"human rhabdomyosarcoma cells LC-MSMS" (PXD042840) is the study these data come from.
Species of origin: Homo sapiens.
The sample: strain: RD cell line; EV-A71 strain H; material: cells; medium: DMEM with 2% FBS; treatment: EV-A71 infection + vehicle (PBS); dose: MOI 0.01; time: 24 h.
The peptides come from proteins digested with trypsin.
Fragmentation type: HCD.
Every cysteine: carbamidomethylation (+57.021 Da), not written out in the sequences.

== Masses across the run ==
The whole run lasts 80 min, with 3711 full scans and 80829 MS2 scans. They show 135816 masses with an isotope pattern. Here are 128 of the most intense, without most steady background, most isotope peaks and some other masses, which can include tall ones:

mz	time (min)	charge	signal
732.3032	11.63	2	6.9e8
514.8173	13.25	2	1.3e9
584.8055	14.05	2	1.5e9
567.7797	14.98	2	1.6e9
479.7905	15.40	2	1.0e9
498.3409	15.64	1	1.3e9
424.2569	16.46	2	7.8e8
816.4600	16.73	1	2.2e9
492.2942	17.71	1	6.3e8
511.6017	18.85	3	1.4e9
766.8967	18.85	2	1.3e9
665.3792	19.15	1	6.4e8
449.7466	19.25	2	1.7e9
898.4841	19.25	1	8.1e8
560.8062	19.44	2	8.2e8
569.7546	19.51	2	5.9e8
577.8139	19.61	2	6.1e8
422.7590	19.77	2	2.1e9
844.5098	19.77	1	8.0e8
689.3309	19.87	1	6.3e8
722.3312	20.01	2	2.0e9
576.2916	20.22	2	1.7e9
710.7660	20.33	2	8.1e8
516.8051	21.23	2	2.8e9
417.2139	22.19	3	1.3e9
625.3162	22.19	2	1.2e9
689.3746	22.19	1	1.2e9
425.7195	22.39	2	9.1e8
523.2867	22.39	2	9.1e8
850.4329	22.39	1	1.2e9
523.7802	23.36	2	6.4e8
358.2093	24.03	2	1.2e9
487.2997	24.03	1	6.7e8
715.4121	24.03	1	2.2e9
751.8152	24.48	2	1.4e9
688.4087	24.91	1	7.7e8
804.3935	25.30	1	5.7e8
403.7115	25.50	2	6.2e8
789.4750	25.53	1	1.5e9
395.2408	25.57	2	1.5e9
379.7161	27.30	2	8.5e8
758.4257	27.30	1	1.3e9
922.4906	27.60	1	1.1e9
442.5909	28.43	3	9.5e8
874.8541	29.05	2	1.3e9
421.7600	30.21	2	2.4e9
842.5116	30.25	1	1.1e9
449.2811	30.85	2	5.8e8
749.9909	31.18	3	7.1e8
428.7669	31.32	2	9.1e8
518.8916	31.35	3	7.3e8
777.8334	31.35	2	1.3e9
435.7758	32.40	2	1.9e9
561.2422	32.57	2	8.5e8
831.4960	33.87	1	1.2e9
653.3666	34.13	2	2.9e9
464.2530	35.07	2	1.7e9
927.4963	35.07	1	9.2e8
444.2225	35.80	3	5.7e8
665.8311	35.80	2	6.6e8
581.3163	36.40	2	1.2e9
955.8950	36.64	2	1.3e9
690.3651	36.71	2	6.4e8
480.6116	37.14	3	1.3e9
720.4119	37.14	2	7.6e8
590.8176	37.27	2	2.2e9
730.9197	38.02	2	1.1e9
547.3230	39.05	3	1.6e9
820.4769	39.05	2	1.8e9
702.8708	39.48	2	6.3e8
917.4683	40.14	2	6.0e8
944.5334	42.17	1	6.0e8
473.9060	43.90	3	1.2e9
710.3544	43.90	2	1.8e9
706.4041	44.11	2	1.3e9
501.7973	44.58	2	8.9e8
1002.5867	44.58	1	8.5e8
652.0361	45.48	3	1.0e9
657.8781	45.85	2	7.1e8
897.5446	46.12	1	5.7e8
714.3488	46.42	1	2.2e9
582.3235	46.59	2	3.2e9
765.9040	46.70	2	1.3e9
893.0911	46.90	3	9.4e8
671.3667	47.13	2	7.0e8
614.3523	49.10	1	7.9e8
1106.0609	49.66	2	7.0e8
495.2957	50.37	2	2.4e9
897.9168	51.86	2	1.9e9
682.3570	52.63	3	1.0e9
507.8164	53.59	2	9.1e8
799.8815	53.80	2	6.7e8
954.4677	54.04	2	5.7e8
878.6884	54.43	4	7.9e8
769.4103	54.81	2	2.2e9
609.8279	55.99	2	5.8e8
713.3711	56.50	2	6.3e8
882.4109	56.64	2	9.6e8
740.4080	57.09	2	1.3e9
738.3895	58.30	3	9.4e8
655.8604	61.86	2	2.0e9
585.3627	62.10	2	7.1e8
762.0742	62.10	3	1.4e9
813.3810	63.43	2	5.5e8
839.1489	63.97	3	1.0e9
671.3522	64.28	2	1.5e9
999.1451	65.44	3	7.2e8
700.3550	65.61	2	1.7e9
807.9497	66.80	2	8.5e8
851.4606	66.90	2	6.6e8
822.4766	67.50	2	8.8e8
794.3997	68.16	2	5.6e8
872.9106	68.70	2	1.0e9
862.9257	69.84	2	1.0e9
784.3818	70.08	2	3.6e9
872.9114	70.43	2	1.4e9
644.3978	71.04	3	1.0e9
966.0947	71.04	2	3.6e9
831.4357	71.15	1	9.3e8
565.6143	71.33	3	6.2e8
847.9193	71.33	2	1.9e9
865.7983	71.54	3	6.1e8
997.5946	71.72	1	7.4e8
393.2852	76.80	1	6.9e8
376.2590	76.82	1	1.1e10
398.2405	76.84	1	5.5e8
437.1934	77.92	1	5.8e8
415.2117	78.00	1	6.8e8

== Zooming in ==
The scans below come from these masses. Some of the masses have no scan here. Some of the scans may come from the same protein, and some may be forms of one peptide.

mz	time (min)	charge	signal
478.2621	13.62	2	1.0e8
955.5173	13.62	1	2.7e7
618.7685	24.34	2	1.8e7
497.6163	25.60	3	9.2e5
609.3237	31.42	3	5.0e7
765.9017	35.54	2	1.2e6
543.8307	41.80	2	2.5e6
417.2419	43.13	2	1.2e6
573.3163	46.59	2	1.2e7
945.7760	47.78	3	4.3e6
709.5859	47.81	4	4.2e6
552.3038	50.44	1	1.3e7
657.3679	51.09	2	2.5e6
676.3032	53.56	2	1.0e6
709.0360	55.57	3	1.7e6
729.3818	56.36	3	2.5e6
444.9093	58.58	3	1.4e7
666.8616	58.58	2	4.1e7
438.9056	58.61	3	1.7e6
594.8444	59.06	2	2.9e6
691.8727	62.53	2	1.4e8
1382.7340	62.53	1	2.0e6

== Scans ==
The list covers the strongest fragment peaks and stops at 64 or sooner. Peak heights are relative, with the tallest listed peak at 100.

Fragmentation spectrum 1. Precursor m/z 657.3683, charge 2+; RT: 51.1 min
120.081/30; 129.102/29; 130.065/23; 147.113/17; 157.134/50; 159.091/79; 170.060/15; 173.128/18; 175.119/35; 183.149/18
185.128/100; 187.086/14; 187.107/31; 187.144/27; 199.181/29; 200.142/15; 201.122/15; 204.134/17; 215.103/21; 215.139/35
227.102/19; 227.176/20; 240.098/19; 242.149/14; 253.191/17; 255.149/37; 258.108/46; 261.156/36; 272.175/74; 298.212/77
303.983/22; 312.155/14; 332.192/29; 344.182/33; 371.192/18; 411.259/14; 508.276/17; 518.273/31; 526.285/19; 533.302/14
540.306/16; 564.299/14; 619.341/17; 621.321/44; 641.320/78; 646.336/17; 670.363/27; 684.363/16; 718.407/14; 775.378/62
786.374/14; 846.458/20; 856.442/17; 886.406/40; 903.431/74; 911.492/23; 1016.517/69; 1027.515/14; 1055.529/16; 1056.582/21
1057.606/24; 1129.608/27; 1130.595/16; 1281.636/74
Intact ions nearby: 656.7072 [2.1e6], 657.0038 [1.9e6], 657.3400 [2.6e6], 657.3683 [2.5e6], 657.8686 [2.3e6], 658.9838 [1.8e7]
Call: LALLQEQWAGGK (99%)
From: Steroid receptor RNA activator 1 (SRA1, Q9HD15)
Identified fragments:
| m/z | ion |
|---|---|
| 129.10 | y1-H2O |
| 147.11 | y1 |
| 157.13 | a2 |
| 159.09 | imm W |
| 185.13 | b2 |
| 187.11 | y2-NH3 |
| 204.13 | y2 |
| 261.16 | y3 |
| 298.21 | b3 |
| 332.19 | y4 |
| 371.19 | internal LQE |
| 518.27 | y5 |
| 646.34 | y6 |
| 775.38 | y7 |
| 886.41 | y8-NH3 |
| 903.43 | y8 |
| 1016.52 | y9 |
| 1129.61 | y10 |
Probably mixed in: WLSTSIPEAQWHSSLAR (3+), giving y1 175.12, y5 533.30, y6 670.36, y7 856.44, y11 1281.64

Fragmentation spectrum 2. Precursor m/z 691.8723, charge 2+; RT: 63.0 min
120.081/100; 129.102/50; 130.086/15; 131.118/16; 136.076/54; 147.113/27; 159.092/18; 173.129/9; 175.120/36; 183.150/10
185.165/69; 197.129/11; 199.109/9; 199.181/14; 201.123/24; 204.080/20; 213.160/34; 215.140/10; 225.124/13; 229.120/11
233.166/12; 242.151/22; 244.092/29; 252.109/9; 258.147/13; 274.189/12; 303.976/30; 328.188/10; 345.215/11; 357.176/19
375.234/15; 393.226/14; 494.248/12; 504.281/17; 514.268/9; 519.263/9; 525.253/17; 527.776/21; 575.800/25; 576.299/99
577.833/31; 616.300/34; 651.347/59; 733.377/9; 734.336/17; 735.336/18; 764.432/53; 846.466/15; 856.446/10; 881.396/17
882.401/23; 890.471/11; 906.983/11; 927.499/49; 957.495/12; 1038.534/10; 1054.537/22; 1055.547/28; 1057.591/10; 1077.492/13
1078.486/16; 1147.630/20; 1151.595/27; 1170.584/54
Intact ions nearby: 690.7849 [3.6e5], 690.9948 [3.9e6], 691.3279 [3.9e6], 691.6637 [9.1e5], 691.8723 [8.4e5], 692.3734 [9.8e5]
Call: VLDQYIFELSR (99%)
From: Vitamin D-binding protein (GC, Q3MHN5, Bos taurus), a common contaminant
Identified fragments:
| m/z | ion |
|---|---|
| 120.08 | imm F |
| 136.08 | imm Y |
| 175.12 | y1 |
| 185.17 | a2 |
| 213.16 | b2 |
| 328.19 | b3 |
| 357.18 | internal LDQ |
| 375.23 | y3 |
| 504.28 | y4 |
| 651.35 | y5 |
| 764.43 | y6 |
| 927.50 | y7 |
| 1038.53 | y8-NH3 |
| 1055.55 | y8 |
| 1170.58 | y9 |

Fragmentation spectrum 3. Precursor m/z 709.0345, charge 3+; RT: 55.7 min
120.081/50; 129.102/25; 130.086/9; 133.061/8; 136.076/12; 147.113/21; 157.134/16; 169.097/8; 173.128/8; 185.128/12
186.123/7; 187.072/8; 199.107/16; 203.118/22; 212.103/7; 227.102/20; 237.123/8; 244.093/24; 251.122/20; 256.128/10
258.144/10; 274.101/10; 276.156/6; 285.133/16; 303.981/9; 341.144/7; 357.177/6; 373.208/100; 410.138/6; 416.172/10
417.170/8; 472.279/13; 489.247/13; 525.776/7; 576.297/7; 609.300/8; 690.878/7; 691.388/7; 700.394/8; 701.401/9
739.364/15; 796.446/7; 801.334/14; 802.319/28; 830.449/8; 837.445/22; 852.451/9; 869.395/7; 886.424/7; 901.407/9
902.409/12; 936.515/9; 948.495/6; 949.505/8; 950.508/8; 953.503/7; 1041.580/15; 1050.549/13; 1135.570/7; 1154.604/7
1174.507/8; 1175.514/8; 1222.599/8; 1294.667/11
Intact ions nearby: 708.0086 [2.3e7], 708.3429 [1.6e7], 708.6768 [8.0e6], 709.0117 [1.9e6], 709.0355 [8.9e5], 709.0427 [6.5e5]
Call: FMPASPNPELPDVKLPMNK (60%)
From: Vitamin D-binding protein (GC, Q3MHN5, Bos taurus), a common contaminant, if the peptide is right
Identified fragments:
| m/z | ion |
|---|---|
| 120.08 | imm F |
| 129.10 | y1-H2O |
| 130.09 | y1-NH3 |
| 147.11 | y1 |
| 251.12 | a2 |
| 489.25 | y4 |
| 690.88 | y12²⁺ |
| 1041.58 | y9 |

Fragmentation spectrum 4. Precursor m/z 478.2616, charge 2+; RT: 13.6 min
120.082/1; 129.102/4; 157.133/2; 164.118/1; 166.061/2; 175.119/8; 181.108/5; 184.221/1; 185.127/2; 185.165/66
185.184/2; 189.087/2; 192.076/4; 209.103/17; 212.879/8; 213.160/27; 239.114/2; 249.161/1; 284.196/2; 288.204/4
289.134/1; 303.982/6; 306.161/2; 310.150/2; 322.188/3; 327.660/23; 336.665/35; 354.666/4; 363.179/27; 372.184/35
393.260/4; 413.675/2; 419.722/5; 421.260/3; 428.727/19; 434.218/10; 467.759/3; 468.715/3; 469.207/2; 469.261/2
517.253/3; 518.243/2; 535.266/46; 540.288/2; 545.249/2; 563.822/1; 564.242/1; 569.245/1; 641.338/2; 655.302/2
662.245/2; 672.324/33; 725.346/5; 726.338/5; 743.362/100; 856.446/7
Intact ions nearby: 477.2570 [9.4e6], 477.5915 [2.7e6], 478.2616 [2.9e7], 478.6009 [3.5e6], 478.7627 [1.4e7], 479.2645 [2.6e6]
Call: VIAHTQMR (99%)
From: Large ribosomal subunit protein uL3 (RPL3, P39023)
Identified fragments:
| m/z | ion |
|---|---|
| 157.13 | internal IA-CO |
| 175.12 | y1 |
| 181.11 | internal AH-CO |
| 185.13 | internal IA |
| 185.17 | a2 |
| 209.10 | internal AH |
| 213.16 | b2 |
| 239.11 | internal HT |
| 284.20 | b3 |
| 289.13 | y2-NH3 |
| 306.16 | y2 |
| 310.15 | internal AHT |
| 322.19 | internal IAH |
| 327.66 | y5-H2O²⁺ |
| 336.67 | y5²⁺ |
| 363.18 | y6-H2O²⁺ |
| 372.18 | y6²⁺ |
| 393.26 | a4 |
| 419.72 | y7-H2O²⁺ |
| 421.26 | b4 |
| 428.73 | y7²⁺ |
| 434.22 | y3 |
| 469.26 | precursor-H2O²⁺ |
| 517.25 | y4-H2O |
| 518.24 | y4-NH3 |
| 535.27 | y4 |
| 655.30 | y5-NH3 |
| 672.32 | y5 |
| 725.35 | y6-H2O |
| 726.34 | y6-NH3 |
| 743.36 | y6 |
| 856.45 | y7 |

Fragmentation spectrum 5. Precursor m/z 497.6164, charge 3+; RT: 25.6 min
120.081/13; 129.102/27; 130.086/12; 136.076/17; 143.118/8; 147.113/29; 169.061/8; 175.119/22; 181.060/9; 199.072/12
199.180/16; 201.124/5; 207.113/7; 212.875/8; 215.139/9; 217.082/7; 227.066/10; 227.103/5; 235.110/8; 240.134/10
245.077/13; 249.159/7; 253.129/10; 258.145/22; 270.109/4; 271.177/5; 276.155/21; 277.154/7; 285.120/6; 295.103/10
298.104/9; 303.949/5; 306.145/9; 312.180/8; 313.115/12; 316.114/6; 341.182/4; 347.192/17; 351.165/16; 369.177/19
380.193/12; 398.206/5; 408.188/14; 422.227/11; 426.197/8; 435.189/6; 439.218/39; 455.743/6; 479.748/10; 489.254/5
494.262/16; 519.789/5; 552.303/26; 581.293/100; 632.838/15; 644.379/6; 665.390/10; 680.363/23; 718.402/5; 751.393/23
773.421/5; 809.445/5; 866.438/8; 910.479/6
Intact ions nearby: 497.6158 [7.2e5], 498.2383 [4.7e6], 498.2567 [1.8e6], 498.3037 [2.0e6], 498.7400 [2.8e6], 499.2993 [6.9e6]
Call: LLPEKHEIENLR (90%)
From: Inverted formin-2 (INF2, Q27J81)
Identified fragments:
| m/z | ion |
|---|---|
| 175.12 | y1 |
| 199.18 | a2 |
| 271.18 | y2-NH3 |
| 422.23 | y10³⁺ |
| 455.74 | y7²⁺ |
| 519.79 | y8²⁺ |
| 632.84 | y10²⁺ |
| 644.38 | y5 |
| 773.42 | y6 |
| 910.48 | y7 |

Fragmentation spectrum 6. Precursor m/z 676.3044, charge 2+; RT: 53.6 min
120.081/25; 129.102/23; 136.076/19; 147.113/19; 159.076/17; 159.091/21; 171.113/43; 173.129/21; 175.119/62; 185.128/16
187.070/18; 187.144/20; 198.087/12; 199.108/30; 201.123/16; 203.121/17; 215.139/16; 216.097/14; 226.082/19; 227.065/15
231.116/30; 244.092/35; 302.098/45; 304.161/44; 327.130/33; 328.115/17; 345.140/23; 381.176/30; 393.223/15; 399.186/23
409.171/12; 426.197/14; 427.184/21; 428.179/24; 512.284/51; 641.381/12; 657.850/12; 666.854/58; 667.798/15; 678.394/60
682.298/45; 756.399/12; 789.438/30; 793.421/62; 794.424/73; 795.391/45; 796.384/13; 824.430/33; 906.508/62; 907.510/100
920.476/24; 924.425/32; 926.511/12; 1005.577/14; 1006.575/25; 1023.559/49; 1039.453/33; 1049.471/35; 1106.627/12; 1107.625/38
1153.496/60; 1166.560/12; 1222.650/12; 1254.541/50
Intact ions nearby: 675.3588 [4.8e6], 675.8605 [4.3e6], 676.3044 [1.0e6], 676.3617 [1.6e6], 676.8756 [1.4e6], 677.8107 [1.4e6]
Call: PTNDEICEAFR (99%)
From: Vitamin D-binding protein (GC, Q3MHN5, Bos taurus), a common contaminant
Identified fragments:
| m/z | ion |
|---|---|
| 120.08 | imm F |
| 171.11 | a2 |
| 175.12 | y1 |
| 199.11 | b2 |
| 393.22 | y3 |
| 428.18 | b4 |
| 682.30 | y5 |
| 924.43 | y7 |
| 1039.45 | y8 |
| 1153.50 | y9 |
| 1254.54 | y10 |

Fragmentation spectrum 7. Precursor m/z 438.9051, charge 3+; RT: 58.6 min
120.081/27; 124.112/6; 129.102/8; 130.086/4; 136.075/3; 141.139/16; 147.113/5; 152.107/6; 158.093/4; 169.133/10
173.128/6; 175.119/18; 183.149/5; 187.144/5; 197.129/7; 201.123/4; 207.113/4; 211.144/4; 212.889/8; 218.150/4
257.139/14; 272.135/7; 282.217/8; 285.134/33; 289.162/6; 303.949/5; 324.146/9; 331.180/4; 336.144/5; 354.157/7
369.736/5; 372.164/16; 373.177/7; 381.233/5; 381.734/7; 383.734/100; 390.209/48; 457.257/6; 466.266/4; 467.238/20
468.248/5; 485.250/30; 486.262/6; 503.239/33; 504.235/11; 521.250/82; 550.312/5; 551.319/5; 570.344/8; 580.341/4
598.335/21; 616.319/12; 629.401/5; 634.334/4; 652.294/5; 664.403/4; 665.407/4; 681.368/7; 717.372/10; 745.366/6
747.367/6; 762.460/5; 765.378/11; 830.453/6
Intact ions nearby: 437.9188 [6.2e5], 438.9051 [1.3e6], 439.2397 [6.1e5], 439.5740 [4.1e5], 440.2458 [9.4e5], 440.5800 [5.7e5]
Call: HFSLLT(-18.01)IMTNR (85%)
From: Vitamin D-binding protein (GC, Q3MHN5, Bos taurus), a common contaminant
Identified fragments:
| m/z | ion |
|---|---|
| 120.08 | imm F |
| 158.09 | y1-NH3 |
| 169.13 | internal LT(-18.01)-CO |
| 173.13 | internal SL-CO |
| 175.12 | y1 |
| 197.13 | internal LT(-18.01) |
| 201.12 | internal SL |
| 257.14 | a2 |
| 272.14 | y2-NH3 |
| 285.13 | b2 |
| 289.16 | y2 |
| 354.16 | b3-H2O |
| 372.16 | b3 |
| 390.21 | y3 |
| 457.26 | a4 |
| 467.24 | b4-H2O |
| 485.25 | b4 |
| 503.24 | y4-H2O |
| 521.25 | y4 |
| 570.34 | a5 |
| 598.34 | b5 |
| 616.32 | y5-H2O |
| 634.33 | y5 |
| 681.37 | b6 |
| 717.37 | y6 |
| 830.45 | y7 |

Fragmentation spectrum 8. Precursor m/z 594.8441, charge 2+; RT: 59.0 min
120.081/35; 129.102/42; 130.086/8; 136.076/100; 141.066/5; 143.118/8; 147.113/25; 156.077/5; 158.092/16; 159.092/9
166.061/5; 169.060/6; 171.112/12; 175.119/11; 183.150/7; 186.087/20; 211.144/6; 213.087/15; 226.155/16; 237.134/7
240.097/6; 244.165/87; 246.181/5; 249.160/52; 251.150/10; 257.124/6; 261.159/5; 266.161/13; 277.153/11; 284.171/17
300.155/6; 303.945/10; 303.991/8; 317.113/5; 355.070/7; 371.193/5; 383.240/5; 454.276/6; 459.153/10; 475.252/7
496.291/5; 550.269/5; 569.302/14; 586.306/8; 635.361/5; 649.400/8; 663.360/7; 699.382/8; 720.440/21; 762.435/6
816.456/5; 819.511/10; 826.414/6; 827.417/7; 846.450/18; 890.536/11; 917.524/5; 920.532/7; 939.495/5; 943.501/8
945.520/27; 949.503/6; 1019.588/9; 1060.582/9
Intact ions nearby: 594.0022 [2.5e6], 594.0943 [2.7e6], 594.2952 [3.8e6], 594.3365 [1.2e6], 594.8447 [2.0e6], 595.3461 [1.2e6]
Call: KGWVDLFVPK (99%)
From: Thyroxine-binding globulin (SERPINA7, P05543)
Identified fragments:
| m/z | ion |
|---|---|
| 120.08 | imm F |
| 129.10 | y1-H2O |
| 130.09 | y1-NH3 |
| 147.11 | y1 |
| 159.09 | imm W |
| 226.16 | y2-H2O |
| 244.17 | y2 |
| 475.25 | internal VDLF |
| 699.38 | b6 |
| 846.45 | b7 |
| 917.52 | a8 |
| 945.52 | b8 |
| 1060.58 | y9 |

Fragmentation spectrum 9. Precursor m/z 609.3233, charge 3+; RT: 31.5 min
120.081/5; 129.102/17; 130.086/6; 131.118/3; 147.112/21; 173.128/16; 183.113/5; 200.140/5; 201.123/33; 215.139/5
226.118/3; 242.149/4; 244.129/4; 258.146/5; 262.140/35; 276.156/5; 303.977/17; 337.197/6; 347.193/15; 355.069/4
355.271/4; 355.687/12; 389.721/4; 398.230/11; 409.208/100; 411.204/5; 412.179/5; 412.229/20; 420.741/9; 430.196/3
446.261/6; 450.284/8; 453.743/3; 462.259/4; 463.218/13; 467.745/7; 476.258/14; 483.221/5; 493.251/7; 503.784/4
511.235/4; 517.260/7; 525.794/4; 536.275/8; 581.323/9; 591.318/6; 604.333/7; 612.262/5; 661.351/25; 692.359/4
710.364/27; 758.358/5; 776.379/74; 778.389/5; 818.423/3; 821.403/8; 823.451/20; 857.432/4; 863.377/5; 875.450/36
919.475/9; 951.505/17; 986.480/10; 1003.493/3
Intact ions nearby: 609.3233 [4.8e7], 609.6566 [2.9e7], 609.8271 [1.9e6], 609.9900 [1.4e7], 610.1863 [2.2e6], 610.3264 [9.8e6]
Call: KAHLMEIQVN(+0.98)GGTVAEK (99%)
From: Large ribosomal subunit protein uL3 (RPL3, P39023)
Identified fragments:
| m/z | ion |
|---|---|
| 129.10 | y1-H2O |
| 130.09 | y1-NH3 |
| 147.11 | y1 |
| 173.13 | internal TV-CO |
| 183.11 | b2-NH3 |
| 200.14 | b2 |
| 201.12 | internal TV |
| 242.15 | internal IQ |
| 258.15 | y2-H2O |
| 276.16 | y2 |
| 337.20 | b3 |
| 347.19 | y3 |
| 355.69 | b6²⁺ |
| 412.23 | b7²⁺ |
| 446.26 | y4 |
| 450.28 | b4 |
| 467.75 | b8-NH3²⁺ |
| 476.26 | b8²⁺ |
| 493.25 | y10-H2O²⁺ |
| 511.24 | internal HLME |
| 525.79 | b9²⁺ |
| 581.32 | b5 |
| 604.33 | y6 |
| 661.35 | y7 |
| 692.36 | b6-H2O |
| 710.36 | b6 |
| 758.36 | y8-H2O |
| 776.38 | y8 |
| 823.45 | b7 |
| 857.43 | y9-H2O |
| 875.45 | y9 |
| 951.51 | b8 |
| 986.48 | y10-NH3 |
| 1003.49 | y10 |

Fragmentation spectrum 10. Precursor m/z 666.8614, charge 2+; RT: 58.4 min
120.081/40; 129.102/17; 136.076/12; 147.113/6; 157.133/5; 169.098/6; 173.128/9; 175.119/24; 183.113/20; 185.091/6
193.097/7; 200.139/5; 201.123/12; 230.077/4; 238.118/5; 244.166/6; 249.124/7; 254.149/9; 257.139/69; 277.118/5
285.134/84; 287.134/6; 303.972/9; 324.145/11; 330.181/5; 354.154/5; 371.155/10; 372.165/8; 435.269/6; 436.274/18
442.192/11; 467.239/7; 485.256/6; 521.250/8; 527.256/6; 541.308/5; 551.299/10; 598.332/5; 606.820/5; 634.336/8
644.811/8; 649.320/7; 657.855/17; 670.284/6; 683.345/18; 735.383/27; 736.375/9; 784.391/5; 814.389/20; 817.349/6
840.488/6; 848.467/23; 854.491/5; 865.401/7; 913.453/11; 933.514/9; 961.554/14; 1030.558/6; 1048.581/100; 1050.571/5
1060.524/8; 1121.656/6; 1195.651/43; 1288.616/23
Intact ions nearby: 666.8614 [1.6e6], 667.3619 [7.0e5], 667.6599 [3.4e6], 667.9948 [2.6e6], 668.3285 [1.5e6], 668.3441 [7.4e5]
Compared with scan 7, this peptide measures about 18.01 Da heavier. The peaks in common include that scan's b2, b3, b4, b5, y1, y4 and y5. Moved by the same mass: that scan's y6 to 735.38, y7 to 848.47.
Call: HFSLLTIMTNR (99%)
From: Vitamin D-binding protein (GC, Q3MHN5, Bos taurus), a common contaminant
Identified fragments:
| m/z | ion |
|---|---|
| 120.08 | imm F |
| 173.13 | internal SL-CO |
| 175.12 | y1 |
| 183.11 | internal SL-H2O |
| 201.12 | internal SL |
| 257.14 | a2 |
| 285.13 | b2 |
| 354.15 | b3-H2O |
| 372.17 | b3 |
| 467.24 | b4-H2O |
| 485.26 | b4 |
| 521.25 | y4 |
| 598.33 | b5 |
| 634.34 | y5 |
| 657.86 | precursor-H2O²⁺ |
| 735.38 | y6 |
| 848.47 | y7 |
| 961.55 | y8 |
| 1048.58 | y9 |
| 1195.65 | y10 |

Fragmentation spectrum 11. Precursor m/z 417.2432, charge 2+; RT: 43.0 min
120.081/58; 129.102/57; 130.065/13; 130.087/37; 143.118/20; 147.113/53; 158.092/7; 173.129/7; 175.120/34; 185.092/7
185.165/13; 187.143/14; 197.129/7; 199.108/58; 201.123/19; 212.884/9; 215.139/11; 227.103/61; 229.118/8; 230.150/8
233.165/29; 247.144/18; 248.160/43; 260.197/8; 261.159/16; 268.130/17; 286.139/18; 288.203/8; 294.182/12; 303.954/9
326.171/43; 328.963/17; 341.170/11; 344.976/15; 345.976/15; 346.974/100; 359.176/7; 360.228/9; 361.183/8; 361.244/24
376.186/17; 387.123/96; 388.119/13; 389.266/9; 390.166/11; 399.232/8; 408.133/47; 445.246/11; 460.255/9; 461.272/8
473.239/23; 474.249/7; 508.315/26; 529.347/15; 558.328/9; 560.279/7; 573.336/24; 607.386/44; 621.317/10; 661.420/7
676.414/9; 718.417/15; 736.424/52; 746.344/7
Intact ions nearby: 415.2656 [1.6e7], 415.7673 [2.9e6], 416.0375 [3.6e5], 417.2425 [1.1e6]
Call: PEVFLTK (99%)
From: Vitamin D-binding protein (GC, Q3MHN5, Bos taurus), a common contaminant
Identified fragments:
| m/z | ion |
|---|---|
| 120.08 | imm F |
| 129.10 | y1-H2O |
| 130.09 | y1-NH3 |
| 147.11 | y1 |
| 199.11 | a2 |
| 227.10 | b2 |
| 230.15 | y2-H2O |
| 248.16 | y2 |
| 326.17 | b3 |
| 360.23 | internal VFL |
| 361.24 | y3 |
| 376.19 | internal EVF |
| 445.25 | a4 |
| 473.24 | b4 |
| 508.32 | y4 |
| 607.39 | y5 |
| 718.42 | y6-H2O |
| 736.42 | y6 |

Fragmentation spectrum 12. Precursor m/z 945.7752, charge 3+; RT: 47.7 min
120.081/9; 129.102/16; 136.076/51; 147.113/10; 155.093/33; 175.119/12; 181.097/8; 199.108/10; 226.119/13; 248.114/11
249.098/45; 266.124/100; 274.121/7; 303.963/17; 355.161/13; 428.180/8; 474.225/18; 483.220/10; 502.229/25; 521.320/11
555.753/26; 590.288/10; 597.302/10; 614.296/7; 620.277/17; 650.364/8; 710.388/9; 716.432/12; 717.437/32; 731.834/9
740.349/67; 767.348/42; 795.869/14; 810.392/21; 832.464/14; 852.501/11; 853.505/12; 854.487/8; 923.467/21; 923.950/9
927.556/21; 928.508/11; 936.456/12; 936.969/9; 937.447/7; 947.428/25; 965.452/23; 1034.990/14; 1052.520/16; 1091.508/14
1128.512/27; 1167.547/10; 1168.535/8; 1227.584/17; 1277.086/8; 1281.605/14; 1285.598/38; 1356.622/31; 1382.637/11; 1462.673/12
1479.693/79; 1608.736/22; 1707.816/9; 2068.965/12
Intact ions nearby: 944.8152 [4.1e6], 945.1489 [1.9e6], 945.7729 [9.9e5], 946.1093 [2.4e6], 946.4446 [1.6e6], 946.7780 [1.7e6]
Call: HQPQEFPTYVEPTNDEICEAFRK (99%)
From: Vitamin D-binding protein (GC, Q3MHN5, Bos taurus), a common contaminant
Identified fragments:
| m/z | ion |
|---|---|
| 120.08 | imm F |
| 129.10 | y1-H2O |
| 136.08 | imm Y |
| 147.11 | y1 |
| 181.10 | internal PT-H2O |
| 199.11 | internal PT |
| 226.12 | internal QP |
| 248.11 | b2-H2O |
| 249.10 | b2-NH3 |
| 266.12 | b2 |
| 274.12 | internal IC |
| 355.16 | internal PQE |
| 428.18 | internal PTND |
| 474.23 | b8-H2O²⁺ |
| 483.22 | internal QPQE |
| 502.23 | internal PQEF |
| 521.32 | y4 |
| 555.75 | b9-H2O²⁺ |
| 614.30 | b10²⁺ |
| 620.28 | b5 |
| 650.36 | y5 |
| 731.83 | y12-NH3²⁺ |
| 740.35 | y12²⁺ |
| 767.35 | b6 |
| 795.87 | y13-H2O²⁺ |
| 810.39 | y6 |
| 937.45 | a8 |
| 947.43 | b8-H2O |
| 965.45 | b8 |
| 1034.99 | y17²⁺ |
| 1052.52 | y8 |
| 1128.51 | b9 |
| 1167.55 | y9 |
| 1227.58 | b10 |
| 1277.09 | y21-NH3²⁺ |
| 1285.60 | y21²⁺ |
| 1356.62 | b11 |
| 1382.64 | y11 |
| 1462.67 | y12-NH3 |
| 1479.69 | y12 |
| 1608.74 | y13 |
| 1707.82 | y14 |
| 2068.97 | y17 |

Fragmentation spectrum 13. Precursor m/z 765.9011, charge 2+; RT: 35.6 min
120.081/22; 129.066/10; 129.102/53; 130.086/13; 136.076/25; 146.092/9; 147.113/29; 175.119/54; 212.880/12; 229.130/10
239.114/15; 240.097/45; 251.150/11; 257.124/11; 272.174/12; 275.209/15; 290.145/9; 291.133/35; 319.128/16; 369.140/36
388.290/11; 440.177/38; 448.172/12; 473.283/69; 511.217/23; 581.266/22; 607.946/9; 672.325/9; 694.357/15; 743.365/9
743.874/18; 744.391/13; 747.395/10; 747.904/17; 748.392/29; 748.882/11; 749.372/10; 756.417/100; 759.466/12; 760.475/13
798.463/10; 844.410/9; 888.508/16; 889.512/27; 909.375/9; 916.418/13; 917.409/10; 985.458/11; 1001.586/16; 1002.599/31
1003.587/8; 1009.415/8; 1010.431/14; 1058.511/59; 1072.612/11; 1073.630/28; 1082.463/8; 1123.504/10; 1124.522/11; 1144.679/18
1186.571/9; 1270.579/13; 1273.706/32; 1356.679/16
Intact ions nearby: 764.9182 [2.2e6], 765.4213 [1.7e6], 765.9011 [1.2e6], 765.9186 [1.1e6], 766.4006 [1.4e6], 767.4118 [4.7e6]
Call: GLTGTREEVDQVAR (60%)
From: Protein SCO1 homolog, mitochondrial (SCO1, O75880), if the peptide is right
Identified fragments:
| m/z | ion |
|---|---|
| 175.12 | y1 |
| 229.13 | y2-NH3 |
| 473.28 | y4 |
| 672.33 | y12-NH3²⁺ |
| 844.41 | b8 |
| 1058.51 | b10 |
| 1186.57 | b11 |
| 1356.68 | b13 |

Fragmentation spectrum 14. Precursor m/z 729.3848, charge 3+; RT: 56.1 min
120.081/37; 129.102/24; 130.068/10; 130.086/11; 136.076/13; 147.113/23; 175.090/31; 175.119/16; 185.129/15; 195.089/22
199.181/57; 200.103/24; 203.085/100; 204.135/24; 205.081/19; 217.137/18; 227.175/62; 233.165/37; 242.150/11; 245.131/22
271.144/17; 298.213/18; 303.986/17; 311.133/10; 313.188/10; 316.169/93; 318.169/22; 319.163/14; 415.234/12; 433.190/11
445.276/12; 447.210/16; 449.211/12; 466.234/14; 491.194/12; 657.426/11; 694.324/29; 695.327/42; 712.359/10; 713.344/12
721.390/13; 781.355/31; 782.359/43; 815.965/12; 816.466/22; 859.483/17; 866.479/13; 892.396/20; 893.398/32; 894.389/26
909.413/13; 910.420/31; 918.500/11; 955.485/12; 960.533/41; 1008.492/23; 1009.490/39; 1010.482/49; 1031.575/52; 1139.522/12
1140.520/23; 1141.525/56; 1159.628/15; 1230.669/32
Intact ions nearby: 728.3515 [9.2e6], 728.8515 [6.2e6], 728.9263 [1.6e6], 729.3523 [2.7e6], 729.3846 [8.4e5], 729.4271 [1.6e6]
Call: FIQENVFVAANHN(+0.98)GSPLSIK (20%); alternatively FIQEN(+0.98)VFVAANHNGSPLSIK (5%); alternatively FIQENVFVAANHNGSPLSIK isolated at M+1 (5%); alternatively FIQENVFVAAN(+0.98)HNGSPLSIK (5%)
From: Uridine 5'-monophosphate synthase (UMPS, P11172), if the peptide is right
Identified fragments under the best match:
| m/z | ion |
|---|---|
| 120.08 | imm F |
| 129.10 | y1-H2O |
| 130.09 | y1-NH3 |
| 147.11 | y1 |
| 233.17 | a2 |

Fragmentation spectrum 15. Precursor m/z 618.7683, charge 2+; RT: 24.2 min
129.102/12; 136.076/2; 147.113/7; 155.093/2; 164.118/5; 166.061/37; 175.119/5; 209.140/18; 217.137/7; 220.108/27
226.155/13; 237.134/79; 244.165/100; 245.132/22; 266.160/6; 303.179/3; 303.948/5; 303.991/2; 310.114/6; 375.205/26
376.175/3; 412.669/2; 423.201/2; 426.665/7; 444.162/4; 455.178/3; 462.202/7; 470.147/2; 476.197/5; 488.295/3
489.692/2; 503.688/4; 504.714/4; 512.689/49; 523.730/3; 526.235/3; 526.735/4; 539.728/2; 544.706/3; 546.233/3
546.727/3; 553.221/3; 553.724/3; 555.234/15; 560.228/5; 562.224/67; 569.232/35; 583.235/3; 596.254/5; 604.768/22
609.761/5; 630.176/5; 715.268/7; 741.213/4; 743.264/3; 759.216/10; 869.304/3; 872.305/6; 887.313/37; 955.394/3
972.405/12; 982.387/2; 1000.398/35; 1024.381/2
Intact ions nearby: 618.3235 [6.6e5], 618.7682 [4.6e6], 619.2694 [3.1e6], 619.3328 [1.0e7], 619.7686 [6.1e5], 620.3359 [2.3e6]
Call: HVDAM(+15.99)NEYNK (80%)
From: Tetratricopeptide repeat protein 14 (TTC14, Q96N46), if the peptide is right
Identified fragments:
| m/z | ion |
|---|---|
| 129.10 | y1-H2O |
| 136.08 | imm Y |
| 147.11 | y1 |
| 209.14 | a2 |
| 237.13 | b2 |
| 423.20 | b4 |
| 609.76 | precursor-H2O²⁺ |
| 982.39 | y8-H2O |
| 1000.40 | y8 |

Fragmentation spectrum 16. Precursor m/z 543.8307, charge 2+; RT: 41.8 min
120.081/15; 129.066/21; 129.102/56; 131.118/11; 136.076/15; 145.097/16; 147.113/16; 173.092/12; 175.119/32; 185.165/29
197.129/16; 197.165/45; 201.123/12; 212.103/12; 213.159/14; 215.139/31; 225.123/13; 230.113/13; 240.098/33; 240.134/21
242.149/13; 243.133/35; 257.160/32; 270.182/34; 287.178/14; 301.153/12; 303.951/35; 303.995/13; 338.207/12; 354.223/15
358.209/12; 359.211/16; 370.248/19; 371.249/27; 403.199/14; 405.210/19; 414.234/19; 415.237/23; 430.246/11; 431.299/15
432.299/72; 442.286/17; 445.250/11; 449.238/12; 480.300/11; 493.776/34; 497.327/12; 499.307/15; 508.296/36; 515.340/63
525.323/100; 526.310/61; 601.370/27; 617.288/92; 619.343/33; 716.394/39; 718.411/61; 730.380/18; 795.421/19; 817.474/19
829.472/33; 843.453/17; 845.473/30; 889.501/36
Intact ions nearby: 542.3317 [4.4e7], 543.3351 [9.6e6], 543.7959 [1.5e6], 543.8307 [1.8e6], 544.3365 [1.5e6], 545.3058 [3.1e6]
Call: GVLVVGIGSGTK (90%)
From: Pseudouridylate synthase TRUB1 (TRUB1, Q8WWH5)
Identified fragments:
| m/z | ion |
|---|---|
| 129.10 | a2 |
| 147.11 | y1 |
| 270.18 | b3 |
| 449.24 | y5 |
| 619.34 | y7 |
| 718.41 | y8 |
| 817.47 | y9 |

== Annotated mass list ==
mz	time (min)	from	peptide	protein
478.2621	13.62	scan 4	VIAHTQMR	RPL3
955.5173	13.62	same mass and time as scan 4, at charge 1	VIAHTQMR	RPL3
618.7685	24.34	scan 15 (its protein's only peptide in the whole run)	HVDAM(+15.99)NEYNK (uncertain)	TTC14, if the peptide is right (rests on one peptide)
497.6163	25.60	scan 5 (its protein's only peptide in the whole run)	LLPEKHEIENLR	INF2 (rests on one peptide)
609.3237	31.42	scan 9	KAHLMEIQVN(+0.98)GGTVAEK	RPL3
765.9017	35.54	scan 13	GLTGTREEVDQVAR (uncertain)	SCO1, if the peptide is right
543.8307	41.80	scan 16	GVLVVGIGSGTK	TRUB1
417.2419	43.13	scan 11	PEVFLTK	GC of Bos taurus, a contaminant
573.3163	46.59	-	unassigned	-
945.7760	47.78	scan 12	HQPQEFPTYVEPTNDEICEAFRK	GC of Bos taurus, a contaminant
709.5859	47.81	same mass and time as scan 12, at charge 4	HQPQEFPTYVEPTNDEICEAFRK	GC of Bos taurus, a contaminant
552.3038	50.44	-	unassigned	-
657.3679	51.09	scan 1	LALLQEQWAGGK	SRA1
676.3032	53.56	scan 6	PTNDEICEAFR	GC of Bos taurus, a contaminant
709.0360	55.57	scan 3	FMPASPNPELPDVKLPMNK (uncertain)	GC of Bos taurus, a contaminant, if the peptide is right
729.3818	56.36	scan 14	FIQENVFVAANHN(+0.98)GSPLSIK (only a guess)	UMPS, if the peptide is right
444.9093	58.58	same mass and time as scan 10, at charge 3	HFSLLTIMTNR	GC of Bos taurus, a contaminant
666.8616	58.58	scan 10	HFSLLTIMTNR	GC of Bos taurus, a contaminant
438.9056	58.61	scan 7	HFSLLT(-18.01)IMTNR	GC of Bos taurus, a contaminant
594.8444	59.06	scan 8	KGWVDLFVPK	SERPINA7
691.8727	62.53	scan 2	VLDQYIFELSR	GC of Bos taurus, a contaminant
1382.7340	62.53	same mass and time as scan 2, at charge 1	VLDQYIFELSR	GC of Bos taurus, a contaminant

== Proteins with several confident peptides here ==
- Scans 2, 6, 7, 10, 11 and 12: 5 peptides of Vitamin D-binding protein (GC, Q3MHN5, Bos taurus), a common contaminant. These scans cover residues 128-150, 208-218, 341-351 and 356-362 of its 474 residues. Scan 3 may belong here too.
- Scans 4 and 9: 2 peptides of Large ribosomal subunit protein uL3 (RPL3, P39023). These scans cover residues 162-169 and 177-193 of its 403 residues.